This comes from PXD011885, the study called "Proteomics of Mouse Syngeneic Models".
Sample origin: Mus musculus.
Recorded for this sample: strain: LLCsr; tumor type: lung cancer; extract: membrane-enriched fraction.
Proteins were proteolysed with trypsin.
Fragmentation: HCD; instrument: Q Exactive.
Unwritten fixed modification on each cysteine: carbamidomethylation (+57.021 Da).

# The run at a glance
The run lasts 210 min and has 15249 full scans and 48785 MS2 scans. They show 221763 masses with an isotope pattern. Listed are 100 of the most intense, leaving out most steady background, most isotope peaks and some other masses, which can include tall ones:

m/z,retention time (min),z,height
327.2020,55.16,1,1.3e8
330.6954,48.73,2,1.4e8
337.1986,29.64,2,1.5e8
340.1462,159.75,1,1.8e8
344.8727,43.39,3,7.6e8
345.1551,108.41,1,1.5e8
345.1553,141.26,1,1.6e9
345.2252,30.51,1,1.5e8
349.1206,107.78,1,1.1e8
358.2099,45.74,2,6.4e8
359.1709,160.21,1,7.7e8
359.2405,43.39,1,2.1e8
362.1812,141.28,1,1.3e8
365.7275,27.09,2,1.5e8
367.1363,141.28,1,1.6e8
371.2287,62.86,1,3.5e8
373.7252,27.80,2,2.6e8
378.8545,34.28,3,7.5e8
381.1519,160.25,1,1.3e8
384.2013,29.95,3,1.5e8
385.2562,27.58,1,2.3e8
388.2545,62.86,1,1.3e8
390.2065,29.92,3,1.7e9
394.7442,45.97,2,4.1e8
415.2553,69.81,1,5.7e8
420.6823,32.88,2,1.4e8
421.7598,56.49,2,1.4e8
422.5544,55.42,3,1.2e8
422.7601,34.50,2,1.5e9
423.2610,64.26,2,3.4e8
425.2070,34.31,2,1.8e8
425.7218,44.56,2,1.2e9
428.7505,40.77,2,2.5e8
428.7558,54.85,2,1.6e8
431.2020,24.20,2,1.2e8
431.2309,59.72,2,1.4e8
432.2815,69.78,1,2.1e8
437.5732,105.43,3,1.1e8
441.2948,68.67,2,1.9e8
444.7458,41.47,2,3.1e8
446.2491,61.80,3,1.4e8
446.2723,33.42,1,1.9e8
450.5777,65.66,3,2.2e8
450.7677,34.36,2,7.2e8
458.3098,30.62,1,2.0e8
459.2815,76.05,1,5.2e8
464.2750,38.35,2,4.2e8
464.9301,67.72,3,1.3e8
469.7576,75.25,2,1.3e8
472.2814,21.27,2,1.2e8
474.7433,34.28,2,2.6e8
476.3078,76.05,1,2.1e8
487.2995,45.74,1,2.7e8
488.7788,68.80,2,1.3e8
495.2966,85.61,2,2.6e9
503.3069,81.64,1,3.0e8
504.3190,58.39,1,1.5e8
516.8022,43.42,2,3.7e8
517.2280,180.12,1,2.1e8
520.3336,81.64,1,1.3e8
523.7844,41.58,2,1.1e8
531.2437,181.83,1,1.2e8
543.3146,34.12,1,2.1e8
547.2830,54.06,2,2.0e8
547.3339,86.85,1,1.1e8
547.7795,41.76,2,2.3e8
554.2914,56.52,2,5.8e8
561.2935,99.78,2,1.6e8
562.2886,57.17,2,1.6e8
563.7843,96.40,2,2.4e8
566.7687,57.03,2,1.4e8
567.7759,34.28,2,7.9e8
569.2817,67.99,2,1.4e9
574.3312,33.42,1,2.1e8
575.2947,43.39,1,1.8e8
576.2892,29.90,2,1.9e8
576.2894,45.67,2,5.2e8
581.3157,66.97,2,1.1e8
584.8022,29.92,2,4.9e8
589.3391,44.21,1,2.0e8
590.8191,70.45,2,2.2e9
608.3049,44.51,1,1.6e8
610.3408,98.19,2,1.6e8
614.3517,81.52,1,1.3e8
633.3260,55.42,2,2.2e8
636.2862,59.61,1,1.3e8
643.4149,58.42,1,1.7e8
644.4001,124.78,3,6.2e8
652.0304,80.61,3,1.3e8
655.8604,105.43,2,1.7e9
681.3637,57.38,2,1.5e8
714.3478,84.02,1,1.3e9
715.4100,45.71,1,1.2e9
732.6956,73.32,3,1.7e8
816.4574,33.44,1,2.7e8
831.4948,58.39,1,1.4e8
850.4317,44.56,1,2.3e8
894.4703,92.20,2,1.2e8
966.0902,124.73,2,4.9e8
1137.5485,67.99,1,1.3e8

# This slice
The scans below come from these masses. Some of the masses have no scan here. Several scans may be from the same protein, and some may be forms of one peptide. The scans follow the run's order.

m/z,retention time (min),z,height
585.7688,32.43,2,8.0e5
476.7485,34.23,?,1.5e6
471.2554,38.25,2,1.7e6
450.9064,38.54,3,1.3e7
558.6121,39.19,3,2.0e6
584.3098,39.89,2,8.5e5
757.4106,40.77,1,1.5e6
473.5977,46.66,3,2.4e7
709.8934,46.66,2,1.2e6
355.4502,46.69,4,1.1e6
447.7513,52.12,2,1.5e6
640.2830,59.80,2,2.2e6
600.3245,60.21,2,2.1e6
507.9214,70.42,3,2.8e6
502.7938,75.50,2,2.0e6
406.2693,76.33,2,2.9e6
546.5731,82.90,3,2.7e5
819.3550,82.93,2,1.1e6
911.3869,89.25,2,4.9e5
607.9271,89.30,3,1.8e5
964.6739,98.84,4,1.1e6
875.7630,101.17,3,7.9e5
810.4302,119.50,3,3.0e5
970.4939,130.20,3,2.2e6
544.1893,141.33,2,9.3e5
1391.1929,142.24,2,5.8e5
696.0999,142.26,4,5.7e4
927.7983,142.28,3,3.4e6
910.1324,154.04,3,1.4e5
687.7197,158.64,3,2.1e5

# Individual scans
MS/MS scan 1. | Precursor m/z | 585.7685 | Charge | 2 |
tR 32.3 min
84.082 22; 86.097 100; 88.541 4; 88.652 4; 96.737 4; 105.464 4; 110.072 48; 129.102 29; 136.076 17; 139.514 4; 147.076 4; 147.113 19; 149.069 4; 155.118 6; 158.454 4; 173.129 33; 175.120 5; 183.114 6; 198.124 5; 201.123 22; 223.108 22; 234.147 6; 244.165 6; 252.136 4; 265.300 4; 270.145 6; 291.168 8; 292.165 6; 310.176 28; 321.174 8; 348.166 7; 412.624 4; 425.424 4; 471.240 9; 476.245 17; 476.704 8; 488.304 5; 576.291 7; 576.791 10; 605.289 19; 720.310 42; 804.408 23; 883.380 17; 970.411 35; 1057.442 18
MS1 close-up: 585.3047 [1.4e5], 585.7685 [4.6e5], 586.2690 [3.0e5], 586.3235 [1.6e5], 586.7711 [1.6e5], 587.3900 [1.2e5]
Fragment annotation: 147.113 y1 +K; 234.147 y2 +S; 291.168 y3 +G; 476.245 y5 +GQ; 605.289 y6 +E; 720.310 y7 +D; 883.380 y8 +Y; 970.411 y9 +S; 1057.442 y10 +S; 201.123 b2 +LS; 129.102 y1-H2O; 476.704 y9-H2O 2+; 183.114 b2-H2O; 270.145 b3-H2O; 173.129 a2; 84.082 Imm-K-NH3; 86.097 Imm-L/I; 136.076 Imm-Y
Call: LSSYDEGQGSK
Reliability: almost certain, 99%
Alternative assignments: none in contention

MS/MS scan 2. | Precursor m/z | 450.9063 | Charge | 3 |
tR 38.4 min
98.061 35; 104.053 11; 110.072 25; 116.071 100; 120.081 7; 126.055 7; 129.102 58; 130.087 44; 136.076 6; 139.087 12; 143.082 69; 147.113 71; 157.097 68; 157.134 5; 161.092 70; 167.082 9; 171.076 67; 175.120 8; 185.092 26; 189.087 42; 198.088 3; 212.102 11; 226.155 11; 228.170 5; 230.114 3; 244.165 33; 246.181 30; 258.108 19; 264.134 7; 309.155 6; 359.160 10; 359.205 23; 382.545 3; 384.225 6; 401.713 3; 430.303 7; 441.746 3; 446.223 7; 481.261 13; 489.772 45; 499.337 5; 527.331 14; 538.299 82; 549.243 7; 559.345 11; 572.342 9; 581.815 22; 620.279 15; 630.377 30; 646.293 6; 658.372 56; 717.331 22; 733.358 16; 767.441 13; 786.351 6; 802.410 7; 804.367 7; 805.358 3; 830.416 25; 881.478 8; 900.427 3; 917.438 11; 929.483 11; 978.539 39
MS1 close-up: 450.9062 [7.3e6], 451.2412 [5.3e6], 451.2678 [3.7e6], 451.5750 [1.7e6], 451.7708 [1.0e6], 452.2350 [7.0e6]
Fragment annotation: -
Call: unassigned

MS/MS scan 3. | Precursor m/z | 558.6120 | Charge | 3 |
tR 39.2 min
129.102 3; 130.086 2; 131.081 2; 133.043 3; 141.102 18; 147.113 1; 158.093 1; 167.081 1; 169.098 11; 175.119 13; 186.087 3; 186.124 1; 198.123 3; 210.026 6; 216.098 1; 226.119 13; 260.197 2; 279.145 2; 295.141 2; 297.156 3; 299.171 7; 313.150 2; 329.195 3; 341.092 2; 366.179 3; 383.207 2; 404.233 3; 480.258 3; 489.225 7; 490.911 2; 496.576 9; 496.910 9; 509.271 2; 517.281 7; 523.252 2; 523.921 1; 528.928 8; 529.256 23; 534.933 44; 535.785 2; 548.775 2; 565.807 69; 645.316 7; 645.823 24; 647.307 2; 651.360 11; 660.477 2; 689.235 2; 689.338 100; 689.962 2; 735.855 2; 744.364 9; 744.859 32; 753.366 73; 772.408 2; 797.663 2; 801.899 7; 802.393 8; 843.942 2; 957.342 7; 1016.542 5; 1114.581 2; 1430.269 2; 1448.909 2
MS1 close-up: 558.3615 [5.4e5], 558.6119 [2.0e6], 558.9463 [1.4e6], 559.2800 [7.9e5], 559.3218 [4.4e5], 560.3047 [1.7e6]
Fragment annotation: 175.119 y1 +R; 651.360 y6; 404.233 y7 2+ +R; 517.281 y9 2+ +PE; 565.807 y10 2+ +P; 645.823 y11 2+ +C; 689.338 y12 2+ +S; 753.366 y13 2+ +Q; 801.899 y14 2+ +P; 534.933 y14 3+; 169.098 b2 +AP; 297.156 b3 +Q; 158.093 y1-NH3; 383.207 y3-NH3; 480.258 y4-NH3; 744.364 y13-H2O 2+; 744.859 y13-NH3 2+; 279.145 b3-H2O; 366.179 b4-H2O; 141.102 a2; 198.123 PQ-CO internal; 216.098 QS internal; 226.119 PQ internal; 295.141 PQS-H2O internal; 313.150 PQS internal; 133.043 Imm-C(cam)
Call: APQSCPPERPGPPQR
Reliability: almost certain, 99%
Alternative assignments: none in contention

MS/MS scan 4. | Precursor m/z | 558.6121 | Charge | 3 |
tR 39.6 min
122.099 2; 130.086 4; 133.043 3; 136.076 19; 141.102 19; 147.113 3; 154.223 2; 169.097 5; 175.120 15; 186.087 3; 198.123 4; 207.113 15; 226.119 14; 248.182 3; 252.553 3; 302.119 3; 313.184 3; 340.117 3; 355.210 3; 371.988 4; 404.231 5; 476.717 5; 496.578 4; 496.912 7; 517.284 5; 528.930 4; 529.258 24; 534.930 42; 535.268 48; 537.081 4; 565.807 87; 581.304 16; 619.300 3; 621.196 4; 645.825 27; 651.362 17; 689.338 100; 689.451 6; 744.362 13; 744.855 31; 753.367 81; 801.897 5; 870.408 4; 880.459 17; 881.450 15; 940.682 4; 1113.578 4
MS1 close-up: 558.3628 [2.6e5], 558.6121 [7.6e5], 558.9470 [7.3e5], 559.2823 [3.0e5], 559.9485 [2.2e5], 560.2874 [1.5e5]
The same precursor as scan 3 and at about the same time. The peaks in common include scan 3's y7 2+, y9 2+, y10 2+, y11 2+, y12 2+, y13 2+, y14 2+ and y14 3+.
Fragment annotation: 175.120 y1 +R; 651.362 y6; 404.231 y7 2+ +R; 517.284 y9 2+ +PE; 565.807 y10 2+ +P; 645.825 y11 2+ +C; 689.338 y12 2+ +S; 753.367 y13 2+ +Q; 801.897 y14 2+ +P; 534.930 y14 3+; 169.097 b2 +AP; 1113.578 y10-NH3; 744.362 y13-H2O 2+; 744.855 y13-NH3 2+; 141.102 a2; 198.123 PQ-CO internal; 226.119 PQ internal; 133.043 Imm-C(cam); 535.268 y14 3+ M+1
Call: APQSCPPERPGPPQR
Reliability: almost certain, 99%
Alternative assignments: none in contention

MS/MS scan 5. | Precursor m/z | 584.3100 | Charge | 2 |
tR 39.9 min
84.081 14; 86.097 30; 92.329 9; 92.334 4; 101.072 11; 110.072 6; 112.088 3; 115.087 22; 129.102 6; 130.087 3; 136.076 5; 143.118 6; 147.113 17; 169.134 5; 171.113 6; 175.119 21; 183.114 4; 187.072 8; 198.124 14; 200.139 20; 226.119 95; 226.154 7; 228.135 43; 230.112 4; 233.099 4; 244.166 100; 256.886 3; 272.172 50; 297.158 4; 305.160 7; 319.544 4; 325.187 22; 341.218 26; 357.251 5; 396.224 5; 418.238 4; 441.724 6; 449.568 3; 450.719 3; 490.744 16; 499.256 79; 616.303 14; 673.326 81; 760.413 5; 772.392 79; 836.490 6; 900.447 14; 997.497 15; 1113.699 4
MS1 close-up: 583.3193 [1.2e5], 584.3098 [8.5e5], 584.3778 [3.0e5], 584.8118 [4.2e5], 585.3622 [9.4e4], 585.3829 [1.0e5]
Fragment annotation: 175.119 y1 +R; 272.172 y2 +P; 616.303 y6; 673.326 y7 +G; 772.392 y8 +V; 900.447 y9 +Q; 997.497 y10 +P; 499.256 y10 2+; 171.113 b2 +VA; 396.224 b4 +PQ; 441.724 y9-H2O 2+; 490.744 y10-NH3 2+; 143.118 a2; 198.124 PQ-CO internal; 200.139 QV-CO internal; 226.119 PQ internal; 228.135 QV internal; 297.158 APQ internal; 325.187 PQV internal; 101.072 Imm-Q; 112.088 Imm-R-NH3
Call: VAPQVGGGTEPR
Reliability: almost certain, 99%
Alternative assignments: none in contention

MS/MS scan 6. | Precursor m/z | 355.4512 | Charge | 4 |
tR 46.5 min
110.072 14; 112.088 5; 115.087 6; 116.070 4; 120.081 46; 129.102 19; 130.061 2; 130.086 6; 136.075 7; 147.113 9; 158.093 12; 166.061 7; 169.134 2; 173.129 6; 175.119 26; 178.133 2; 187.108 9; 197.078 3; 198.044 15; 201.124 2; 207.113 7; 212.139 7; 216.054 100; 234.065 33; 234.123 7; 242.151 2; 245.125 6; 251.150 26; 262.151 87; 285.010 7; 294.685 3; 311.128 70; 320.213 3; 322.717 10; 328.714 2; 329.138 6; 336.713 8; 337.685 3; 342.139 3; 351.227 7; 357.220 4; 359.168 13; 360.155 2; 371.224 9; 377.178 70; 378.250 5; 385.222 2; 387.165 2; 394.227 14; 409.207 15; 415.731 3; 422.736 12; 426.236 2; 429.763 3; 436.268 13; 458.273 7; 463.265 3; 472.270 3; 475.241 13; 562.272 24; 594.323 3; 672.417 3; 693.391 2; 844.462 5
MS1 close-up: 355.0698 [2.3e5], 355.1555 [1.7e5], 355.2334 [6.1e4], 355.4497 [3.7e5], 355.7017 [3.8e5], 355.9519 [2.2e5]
Fragment annotation: 175.119 y1 +R; 262.151 y2 +S; 377.178 y3 +D; 251.150 b2 +LH; 672.417 b6; 336.713 b6 2+; 394.227 b7 2+ +D; 472.270 b9 2+ +VG; 158.093 y1-NH3; 245.125 y2-NH3; 359.168 y3-H2O; 360.155 y3-NH3; 385.222 b7-H2O 2+; 463.265 b9-H2O 2+; 409.207 PPVD internal; 110.072 Imm-H; 112.088 Imm-R-NH3
Call: LHKPPVDVGVDSR
Reliability: almost certain, 99%
Alternative assignments: none in contention

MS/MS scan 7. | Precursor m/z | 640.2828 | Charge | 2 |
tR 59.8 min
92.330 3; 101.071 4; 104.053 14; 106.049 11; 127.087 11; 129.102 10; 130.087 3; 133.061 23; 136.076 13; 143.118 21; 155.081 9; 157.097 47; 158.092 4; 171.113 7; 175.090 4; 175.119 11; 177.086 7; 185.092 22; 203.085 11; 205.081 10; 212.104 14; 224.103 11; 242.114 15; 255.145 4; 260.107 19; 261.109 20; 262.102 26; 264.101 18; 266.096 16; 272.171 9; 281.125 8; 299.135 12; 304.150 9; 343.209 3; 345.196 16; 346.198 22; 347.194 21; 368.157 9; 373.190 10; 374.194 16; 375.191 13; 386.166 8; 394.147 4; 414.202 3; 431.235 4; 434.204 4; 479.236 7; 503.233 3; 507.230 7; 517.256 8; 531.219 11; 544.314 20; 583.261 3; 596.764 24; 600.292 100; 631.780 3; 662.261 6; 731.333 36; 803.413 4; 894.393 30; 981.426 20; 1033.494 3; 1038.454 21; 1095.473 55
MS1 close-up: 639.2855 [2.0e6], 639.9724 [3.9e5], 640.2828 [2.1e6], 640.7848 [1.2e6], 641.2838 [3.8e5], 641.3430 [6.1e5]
Fragment annotation: 175.119 y1 +R; 272.171 y2 +P; 343.209 y3 +A; 600.292 y5 +PC; 731.333 y6 +M; 894.393 y7 +Y; 981.426 y8 +S; 1038.454 y9 +G; 1095.473 y10 +G; 596.764 y11 2+ +P; 185.092 b2 +SP; 242.114 b3 +G; 299.135 b4 +G; 386.166 b5 +S; 158.092 y1-NH3; 255.145 y2-NH3; 583.261 y5-NH3; 224.103 b3-H2O; 281.125 b4-H2O; 368.157 b5-H2O; 531.219 b6-H2O; 662.261 b7-H2O; 157.097 a2; 127.087 PG-CO internal; 155.081 PG internal; 212.104 PGG internal; 104.053 Imm-M; 136.076 Imm-Y
Call: SPGGSYMPCAPR
Reliability: almost certain, 99%
Alternative assignments: none in contention

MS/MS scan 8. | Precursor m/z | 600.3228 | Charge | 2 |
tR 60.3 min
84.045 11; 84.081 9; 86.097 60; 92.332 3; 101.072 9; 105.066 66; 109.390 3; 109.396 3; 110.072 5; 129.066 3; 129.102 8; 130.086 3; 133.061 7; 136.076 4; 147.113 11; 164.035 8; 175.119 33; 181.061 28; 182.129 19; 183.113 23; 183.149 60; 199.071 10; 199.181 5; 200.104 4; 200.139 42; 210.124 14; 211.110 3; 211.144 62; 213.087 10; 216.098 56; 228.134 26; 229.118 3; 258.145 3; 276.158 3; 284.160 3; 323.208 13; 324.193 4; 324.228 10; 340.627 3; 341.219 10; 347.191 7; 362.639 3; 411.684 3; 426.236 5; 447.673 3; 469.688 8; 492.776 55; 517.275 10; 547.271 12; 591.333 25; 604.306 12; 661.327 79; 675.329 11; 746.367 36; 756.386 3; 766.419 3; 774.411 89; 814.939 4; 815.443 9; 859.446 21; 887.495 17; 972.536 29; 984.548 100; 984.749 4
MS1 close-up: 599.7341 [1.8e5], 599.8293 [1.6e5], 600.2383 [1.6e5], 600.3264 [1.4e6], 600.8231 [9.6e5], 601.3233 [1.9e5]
Fragment annotation: 175.119 y1 +R; 517.275 y4 +VQD; 604.306 y5 +S; 661.327 y6 +G; 774.411 y7 +L; 887.495 y8 +L; 984.548 y9 +P; 492.776 y9 2+; 216.098 b2 +SQ; 426.236 b4 +PL; 199.071 b2-NH3; 183.149 PL-CO internal; 211.144 PL internal; 258.145 LGS internal; 324.228 PLL internal; 84.045 Imm-Q-NH3; 86.097 Imm-L/I; 101.072 Imm-Q
Call: SQPLLGSVQDR
Reliability: almost certain, 99%
Alternative assignments: none in contention
Likely co-fragmented peptide: QVLLAQAEAEK (2+), giving 147.113 y1; 228.134 b2; 276.158 y2; 341.219 b3; 347.191 y3; 547.271 y5; 675.329 y6; 746.367 y7; 972.536 y9

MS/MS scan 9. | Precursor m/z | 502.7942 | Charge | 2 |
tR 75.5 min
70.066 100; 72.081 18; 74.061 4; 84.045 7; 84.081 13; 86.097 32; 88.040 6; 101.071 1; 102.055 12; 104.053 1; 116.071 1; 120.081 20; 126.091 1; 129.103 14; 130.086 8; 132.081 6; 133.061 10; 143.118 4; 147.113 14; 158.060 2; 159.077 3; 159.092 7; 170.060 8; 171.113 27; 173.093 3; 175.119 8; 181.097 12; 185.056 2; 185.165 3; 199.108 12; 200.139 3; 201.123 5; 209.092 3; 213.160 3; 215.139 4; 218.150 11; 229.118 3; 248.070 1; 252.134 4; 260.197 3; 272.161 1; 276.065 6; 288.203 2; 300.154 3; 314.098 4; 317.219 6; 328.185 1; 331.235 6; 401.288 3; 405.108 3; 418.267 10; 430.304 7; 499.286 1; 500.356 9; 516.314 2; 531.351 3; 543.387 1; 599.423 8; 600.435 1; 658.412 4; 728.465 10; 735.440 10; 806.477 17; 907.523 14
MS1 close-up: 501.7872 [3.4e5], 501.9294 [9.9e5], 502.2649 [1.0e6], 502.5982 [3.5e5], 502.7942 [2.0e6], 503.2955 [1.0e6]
Fragment annotation: 147.113 y1 +K; 260.197 y2 +L; 317.219 y3 +G; 418.267 y4 +T; 531.351 y5 +I; 735.440 y7 +GF; 806.477 y8 +A; 907.523 y9 +T; 199.108 b2 +PT; 129.103 y1-H2O; 130.086 y1-NH3; 181.097 b2-H2O; 252.134 b3-H2O; 171.113 a2; 159.077 TG internal; 173.093 TA internal; 215.139 IT internal; 272.161 ITG internal; 70.066 Imm-P; 74.061 Imm-T; 84.081 Imm-K-NH3; 86.097 Imm-L/I; 120.081 Imm-F
Call: PTAGFITGLK
Reliability: almost certain, 99%
Alternative assignments: none in contention

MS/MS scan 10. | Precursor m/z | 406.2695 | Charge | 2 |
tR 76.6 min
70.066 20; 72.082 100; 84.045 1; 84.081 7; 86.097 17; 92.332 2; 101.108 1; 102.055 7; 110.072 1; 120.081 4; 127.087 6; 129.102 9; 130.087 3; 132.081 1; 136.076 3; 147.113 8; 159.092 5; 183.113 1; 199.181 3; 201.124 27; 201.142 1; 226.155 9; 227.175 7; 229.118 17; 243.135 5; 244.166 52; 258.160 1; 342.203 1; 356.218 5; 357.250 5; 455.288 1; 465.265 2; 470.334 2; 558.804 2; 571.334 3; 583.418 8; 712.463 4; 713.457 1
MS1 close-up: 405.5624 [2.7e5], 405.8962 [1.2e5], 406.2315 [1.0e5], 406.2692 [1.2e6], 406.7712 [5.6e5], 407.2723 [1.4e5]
Fragment annotation: 147.113 y1 +K; 244.166 y2 +P; 357.250 y3 +L; 470.334 y4 +L; 583.418 y5 +L; 712.463 y6 +E; 229.118 b2 +VE; 342.203 b3 +L; 455.288 b4 +L; 129.102 y1-H2O; 130.087 y1-NH3; 226.155 y2-H2O; 201.124 a2; 199.181 LL-CO internal; 227.175 LL internal; 243.135 EL internal; 356.218 ELL internal; 70.066 Imm-P; 72.082 Imm-V; 84.045 Imm-E-H2O; 84.081 Imm-K-NH3; 86.097 Imm-L/I; 101.108 Imm-K; 102.055 Imm-E
Call: VELLLPK
Reliability: about even, 50%
Alternative assignments: VEILIPK [about even, 50%]

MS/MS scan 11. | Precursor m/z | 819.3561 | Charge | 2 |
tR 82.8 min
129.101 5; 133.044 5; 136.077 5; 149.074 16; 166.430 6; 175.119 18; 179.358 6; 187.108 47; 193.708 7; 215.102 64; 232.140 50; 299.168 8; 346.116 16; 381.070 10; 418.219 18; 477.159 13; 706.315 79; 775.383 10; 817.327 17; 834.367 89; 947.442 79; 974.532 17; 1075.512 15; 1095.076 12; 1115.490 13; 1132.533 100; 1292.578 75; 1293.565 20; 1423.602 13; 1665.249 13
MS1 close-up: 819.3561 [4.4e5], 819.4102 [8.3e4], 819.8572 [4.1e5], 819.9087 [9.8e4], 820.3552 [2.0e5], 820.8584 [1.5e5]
Fragment annotation: 175.119 y1 +R; 232.140 y2 +G; 418.219 y3 +W; 706.315 y5 +CQ; 834.367 y6 +Q; 947.442 y7 +L; 1075.512 y8 +Q; 1132.533 y9 +G; 1423.602 y11 +MC; 215.102 b2 +DV; 187.108 a2; 346.116 CGQ internal; 477.159 MCGQ internal; 133.044 Imm-C(cam)
Call: DVMCGQLQCQWGR
Reliability: almost certain, 99%
Alternative assignments: none in contention

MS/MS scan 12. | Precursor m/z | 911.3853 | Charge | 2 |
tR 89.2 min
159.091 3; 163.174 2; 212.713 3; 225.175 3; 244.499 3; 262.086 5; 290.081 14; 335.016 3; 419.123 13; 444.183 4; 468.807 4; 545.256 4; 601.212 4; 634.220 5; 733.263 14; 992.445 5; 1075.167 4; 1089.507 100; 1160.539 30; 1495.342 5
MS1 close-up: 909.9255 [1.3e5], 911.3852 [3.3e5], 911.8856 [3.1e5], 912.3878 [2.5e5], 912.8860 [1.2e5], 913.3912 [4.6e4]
Fragment annotation: 992.445 y8; 1089.507 y9 +P; 545.256 y9 2+; 1160.539 y10 +A; 290.081 b2 +CE; 419.123 b3 +E; 733.263 b6 +GWA; 262.086 a2; 601.212 PPDCM internal; 159.091 Imm-W
Call: CEEGWAPPDCMTQLK
Reliability: highly likely, 90%
Alternative assignments: none in contention

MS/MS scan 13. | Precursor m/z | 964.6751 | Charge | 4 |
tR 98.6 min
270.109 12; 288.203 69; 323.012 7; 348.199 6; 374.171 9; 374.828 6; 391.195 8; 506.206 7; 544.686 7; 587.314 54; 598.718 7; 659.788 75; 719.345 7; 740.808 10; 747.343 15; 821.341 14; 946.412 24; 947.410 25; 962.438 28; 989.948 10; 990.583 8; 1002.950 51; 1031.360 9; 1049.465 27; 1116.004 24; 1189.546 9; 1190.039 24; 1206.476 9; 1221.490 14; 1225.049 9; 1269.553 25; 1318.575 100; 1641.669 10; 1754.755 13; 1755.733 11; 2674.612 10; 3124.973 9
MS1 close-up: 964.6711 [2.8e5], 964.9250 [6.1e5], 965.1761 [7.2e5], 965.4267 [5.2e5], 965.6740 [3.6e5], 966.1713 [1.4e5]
Fragment annotation: 288.203 y2 +IR; 587.314 y5 +PSD; 747.343 y6 +C; 374.171 y6 2+; 962.438 y8 +SQ; 1049.465 y9 +S; 1318.575 y12 +PGD; 659.788 y12 2+; 1754.755 y30 2+; 348.199 b3 +LHP; 946.412 b16 2+; 1002.950 b17 2+ +L; 1116.004 b19 2+ +PE; 1189.546 b20 2+ +F; 1269.553 b21 2+ +C; 270.109 PGD internal; 1190.039 b20 2+ M+1
Call: LHPAGWLCRPPTDDCDLPEFCPGDSSQCPSDIR
Reliability: highly likely, 90%
Alternative assignments: none in contention

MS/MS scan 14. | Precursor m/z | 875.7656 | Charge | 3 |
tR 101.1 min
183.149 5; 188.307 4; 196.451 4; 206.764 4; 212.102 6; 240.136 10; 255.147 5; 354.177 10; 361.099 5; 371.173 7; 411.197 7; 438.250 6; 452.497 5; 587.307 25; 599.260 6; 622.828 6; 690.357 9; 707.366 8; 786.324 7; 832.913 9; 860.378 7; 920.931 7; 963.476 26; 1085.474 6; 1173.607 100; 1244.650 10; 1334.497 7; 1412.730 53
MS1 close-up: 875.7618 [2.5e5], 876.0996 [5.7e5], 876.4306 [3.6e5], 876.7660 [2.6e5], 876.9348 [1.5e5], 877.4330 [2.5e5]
Fragment annotation: 690.357 y6; 963.476 y8 +CL; 1173.607 y10 +PL; 587.307 y10 2+; 1244.650 y11 +A; 622.828 y11 2+; 1412.730 y13 +PA; 860.378 b7; 1085.474 b10 +PGA; 599.260 b5-H2O; 786.324 b6-NH3; 212.102 GPG internal; 240.136 PAA internal; 354.177 PGAQ internal
Call: QCQSLWGPGAQPAAPLCLQTANTR
Reliability: highly likely, 90%
Alternative assignments: none in contention

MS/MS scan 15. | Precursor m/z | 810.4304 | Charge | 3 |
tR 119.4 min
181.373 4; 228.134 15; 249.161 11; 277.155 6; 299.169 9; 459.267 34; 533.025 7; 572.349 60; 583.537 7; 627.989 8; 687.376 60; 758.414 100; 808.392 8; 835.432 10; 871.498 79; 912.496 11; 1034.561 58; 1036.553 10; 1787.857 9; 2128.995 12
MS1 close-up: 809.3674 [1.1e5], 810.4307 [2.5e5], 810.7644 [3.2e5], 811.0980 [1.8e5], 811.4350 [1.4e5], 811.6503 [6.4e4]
Fragment annotation: 459.267 y4; 572.349 y5 +L; 687.376 y6 +D; 758.414 y7 +A; 871.498 y8 +I; 1034.561 y9 +Y; 228.134 b2 +LN; 299.169 b3 +A; 249.161 LY-CO internal; 277.155 LY internal
Call: LNAPSSLAASPDGTLYIADLGNIR
Reliability: highly likely, 90%
Alternative assignments: none in contention

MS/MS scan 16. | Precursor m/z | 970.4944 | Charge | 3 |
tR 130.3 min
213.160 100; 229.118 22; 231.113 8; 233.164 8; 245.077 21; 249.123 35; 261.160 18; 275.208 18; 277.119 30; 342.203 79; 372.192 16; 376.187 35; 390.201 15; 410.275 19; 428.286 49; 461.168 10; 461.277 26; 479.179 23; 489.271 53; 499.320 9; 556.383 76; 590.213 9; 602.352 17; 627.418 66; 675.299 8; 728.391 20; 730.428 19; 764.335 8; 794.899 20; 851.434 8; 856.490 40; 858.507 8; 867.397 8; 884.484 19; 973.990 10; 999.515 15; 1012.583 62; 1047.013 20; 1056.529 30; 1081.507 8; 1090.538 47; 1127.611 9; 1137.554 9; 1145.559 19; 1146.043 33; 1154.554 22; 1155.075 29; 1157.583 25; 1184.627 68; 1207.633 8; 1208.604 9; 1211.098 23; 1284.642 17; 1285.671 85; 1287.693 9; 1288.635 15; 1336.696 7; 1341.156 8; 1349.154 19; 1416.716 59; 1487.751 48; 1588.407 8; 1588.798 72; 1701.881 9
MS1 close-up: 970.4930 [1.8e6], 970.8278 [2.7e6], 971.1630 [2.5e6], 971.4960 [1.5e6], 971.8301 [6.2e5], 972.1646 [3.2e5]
Fragment annotation: 275.208 y2 +KK; 556.383 y5 +PAL; 627.418 y6 +A; 856.490 y8 +ND; 1012.583 y10 +GV; 1127.611 y11 +D; 1184.627 y12 +G; 1285.671 y13 +T; 1416.716 y14 +M; 1487.751 y15 +A; 1588.798 y16 +T; 794.899 y16 2+; 1701.881 y17 +I; 851.434 y17 2+; 1047.013 y20 2+ +FDE; 1090.538 y21 2+ +S; 1154.554 y22 2+ +Q; 1211.098 y23 2+ +L; 1284.642 y24 2+ +F; 1349.154 y25 2+ +E; 213.160 b2 +IV; 342.203 b3 +E; 489.271 b4 +F; 602.352 b5 +L; 1145.559 y22-H2O 2+; 1146.043 y22-NH3 2+; 461.277 a4; 229.118 VE internal; 233.164 FL-CO internal; 245.077 DE internal; 249.123 EF-CO internal; 261.160 FL internal; 277.119 EF internal; 372.192 EFL-H2O internal; 376.187 VEF internal; 390.201 EFL internal; 410.275 PALK internal; 479.179 SFDE internal
Call: IVEFLQSFDEITAMTGDGVNDAPALKK
Reliability: almost certain, 99%
Alternative assignments: none in contention

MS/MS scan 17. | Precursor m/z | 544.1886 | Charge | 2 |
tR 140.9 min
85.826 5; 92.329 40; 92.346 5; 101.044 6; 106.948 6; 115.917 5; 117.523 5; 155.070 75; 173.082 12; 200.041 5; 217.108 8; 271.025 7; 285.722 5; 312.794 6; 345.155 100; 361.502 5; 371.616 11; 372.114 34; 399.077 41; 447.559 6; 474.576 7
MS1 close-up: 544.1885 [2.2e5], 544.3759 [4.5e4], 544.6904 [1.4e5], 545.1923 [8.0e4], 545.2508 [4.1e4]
Fragment annotation: -
Call: not identified

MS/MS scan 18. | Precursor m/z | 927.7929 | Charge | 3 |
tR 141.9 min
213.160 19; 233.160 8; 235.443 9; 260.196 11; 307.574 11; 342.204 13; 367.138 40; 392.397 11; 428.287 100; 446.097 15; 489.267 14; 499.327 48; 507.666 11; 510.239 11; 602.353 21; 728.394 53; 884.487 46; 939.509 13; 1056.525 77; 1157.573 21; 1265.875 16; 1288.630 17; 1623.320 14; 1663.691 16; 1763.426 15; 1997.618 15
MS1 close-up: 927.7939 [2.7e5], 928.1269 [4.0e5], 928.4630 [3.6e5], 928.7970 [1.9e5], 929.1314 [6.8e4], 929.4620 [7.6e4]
Compared with scan 16, this peptide measures about 128.10 Da lighter. Shared peaks include scan 16's b2, b3, b4 and b5. Shifted by that mass: that scan's y5 to 428.287 (y4 here), y8 to 728.394 (y7 here), y10 to 884.487 (y9 here), y12 to 1056.525 (y11 here), y13 to 1157.573 (y12 here).
Fragment annotation: 260.196 y2 +LK; 428.287 y4 +PA; 499.327 y5 +A; 728.394 y7 +ND; 884.487 y9 +GV; 1056.525 y11 +GD; 1157.573 y12 +T; 1288.630 y13 +M; 213.160 b2 +IV; 342.204 b3 +E; 489.267 b4 +F; 602.353 b5 +L
Call: IVEFLQSFDEITAMTGDGVNDAPALK
Reliability: highly likely, 90%
Alternative assignments: none in contention

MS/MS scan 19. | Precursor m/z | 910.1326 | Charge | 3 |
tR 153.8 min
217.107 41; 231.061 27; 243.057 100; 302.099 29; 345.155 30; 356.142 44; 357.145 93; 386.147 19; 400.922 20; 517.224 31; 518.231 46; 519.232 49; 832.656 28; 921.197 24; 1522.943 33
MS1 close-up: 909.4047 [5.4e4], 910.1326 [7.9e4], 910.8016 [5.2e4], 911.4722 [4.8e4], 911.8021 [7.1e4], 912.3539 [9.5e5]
Fragment annotation: 217.107 y3 2+ +EER; 302.099 b3 +DAD
Call: DADSLFEHELGALNMAALLRKEER
Reliability: about even, 45%
Alternative assignments: none in contention

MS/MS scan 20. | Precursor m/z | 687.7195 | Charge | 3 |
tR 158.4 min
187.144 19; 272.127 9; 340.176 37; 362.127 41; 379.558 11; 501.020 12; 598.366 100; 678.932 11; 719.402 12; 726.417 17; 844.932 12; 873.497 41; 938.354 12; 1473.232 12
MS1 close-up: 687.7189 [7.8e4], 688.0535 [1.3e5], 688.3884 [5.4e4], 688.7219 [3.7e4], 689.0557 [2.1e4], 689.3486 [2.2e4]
Fragment annotation: 598.366 y5; 726.417 y6 +Q; 873.497 y7 +F; 187.144 a2; 272.127 EAA internal
Call: TLEAALLLDTFFQPLNVR
Reliability: about even, 60%
Alternative assignments: none in contention

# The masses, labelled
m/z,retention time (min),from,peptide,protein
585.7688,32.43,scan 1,LSSYDEGQGSK,Higd1a
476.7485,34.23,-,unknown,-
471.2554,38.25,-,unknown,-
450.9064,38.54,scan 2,unknown,-
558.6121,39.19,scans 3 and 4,APQSCPPERPGPPQR,Adam15
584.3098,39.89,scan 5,VAPQVGGGTEPR,Slc16a3
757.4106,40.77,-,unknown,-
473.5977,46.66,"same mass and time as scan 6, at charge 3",LHKPPVDVGVDSR,Slc16a3
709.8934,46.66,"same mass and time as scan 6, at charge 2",LHKPPVDVGVDSR,Slc16a3
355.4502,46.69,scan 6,LHKPPVDVGVDSR,Slc16a3
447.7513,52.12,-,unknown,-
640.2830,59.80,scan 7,SPGGSYMPCAPR,Adam15
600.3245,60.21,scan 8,SQPLLGSVQDR,Adam15
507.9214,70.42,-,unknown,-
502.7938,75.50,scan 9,PTAGFITGLK,Slc16a3
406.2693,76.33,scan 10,VELLLPK (I or L uncertain),Mpc2 (or a close relative)
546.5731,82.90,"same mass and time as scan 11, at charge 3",DVMCGQLQCQWGR,Adam15
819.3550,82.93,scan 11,DVMCGQLQCQWGR,Adam15
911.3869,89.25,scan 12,CEEGWAPPDCMTQLK,Adam15
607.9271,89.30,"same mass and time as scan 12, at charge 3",CEEGWAPPDCMTQLK,Adam15
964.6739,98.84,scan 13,LHPAGWLCRPPTDDCDLPEFCPGDSSQCPSDIR,Adam15
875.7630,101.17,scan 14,QCQSLWGPGAQPAAPLCLQTANTR,Adam15
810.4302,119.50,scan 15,LNAPSSLAASPDGTLYIADLGNIR,Tenm3
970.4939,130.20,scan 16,IVEFLQSFDEITAMTGDGVNDAPALKK,Atp2a2
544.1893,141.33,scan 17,unknown,-
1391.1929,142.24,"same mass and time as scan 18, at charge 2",IVEFLQSFDEITAMTGDGVNDAPALK,Atp2a2
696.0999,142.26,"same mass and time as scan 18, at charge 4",IVEFLQSFDEITAMTGDGVNDAPALK,Atp2a2
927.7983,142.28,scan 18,IVEFLQSFDEITAMTGDGVNDAPALK,Atp2a2
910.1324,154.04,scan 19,DADSLFEHELGALNMAALLRKEER (only a guess),"Zc3h13, if the peptide is right"
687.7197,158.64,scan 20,TLEAALLLDTFFQPLNVR (uncertain),"Adam15, if the peptide is right"

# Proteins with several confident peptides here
- Scans 3, 4, 7, 8, 11, 12, 13 and 14: 7 peptides of Disintegrin and metalloproteinase domain-containing protein 15 (Adam15, O88839). These scans cover residues 474-506, 531-554, 564-599, 676-690 and 738-752 of its 864 residues. Scan 20 may belong here too.
- Scans 5, 6 and 9: 3 peptides of Monocarboxylate transporter 4 (Slc16a3, P57787). These scans cover residues 201-212, 283-292 and 434-446 of its 470 residues.
- Scans 16 and 18: 2 peptides of Sarcoplasmic/endoplasmic reticulum calcium ATPase 2 (Atp2a2, O55143). These scans cover residues 686-712 of its 1044 residues.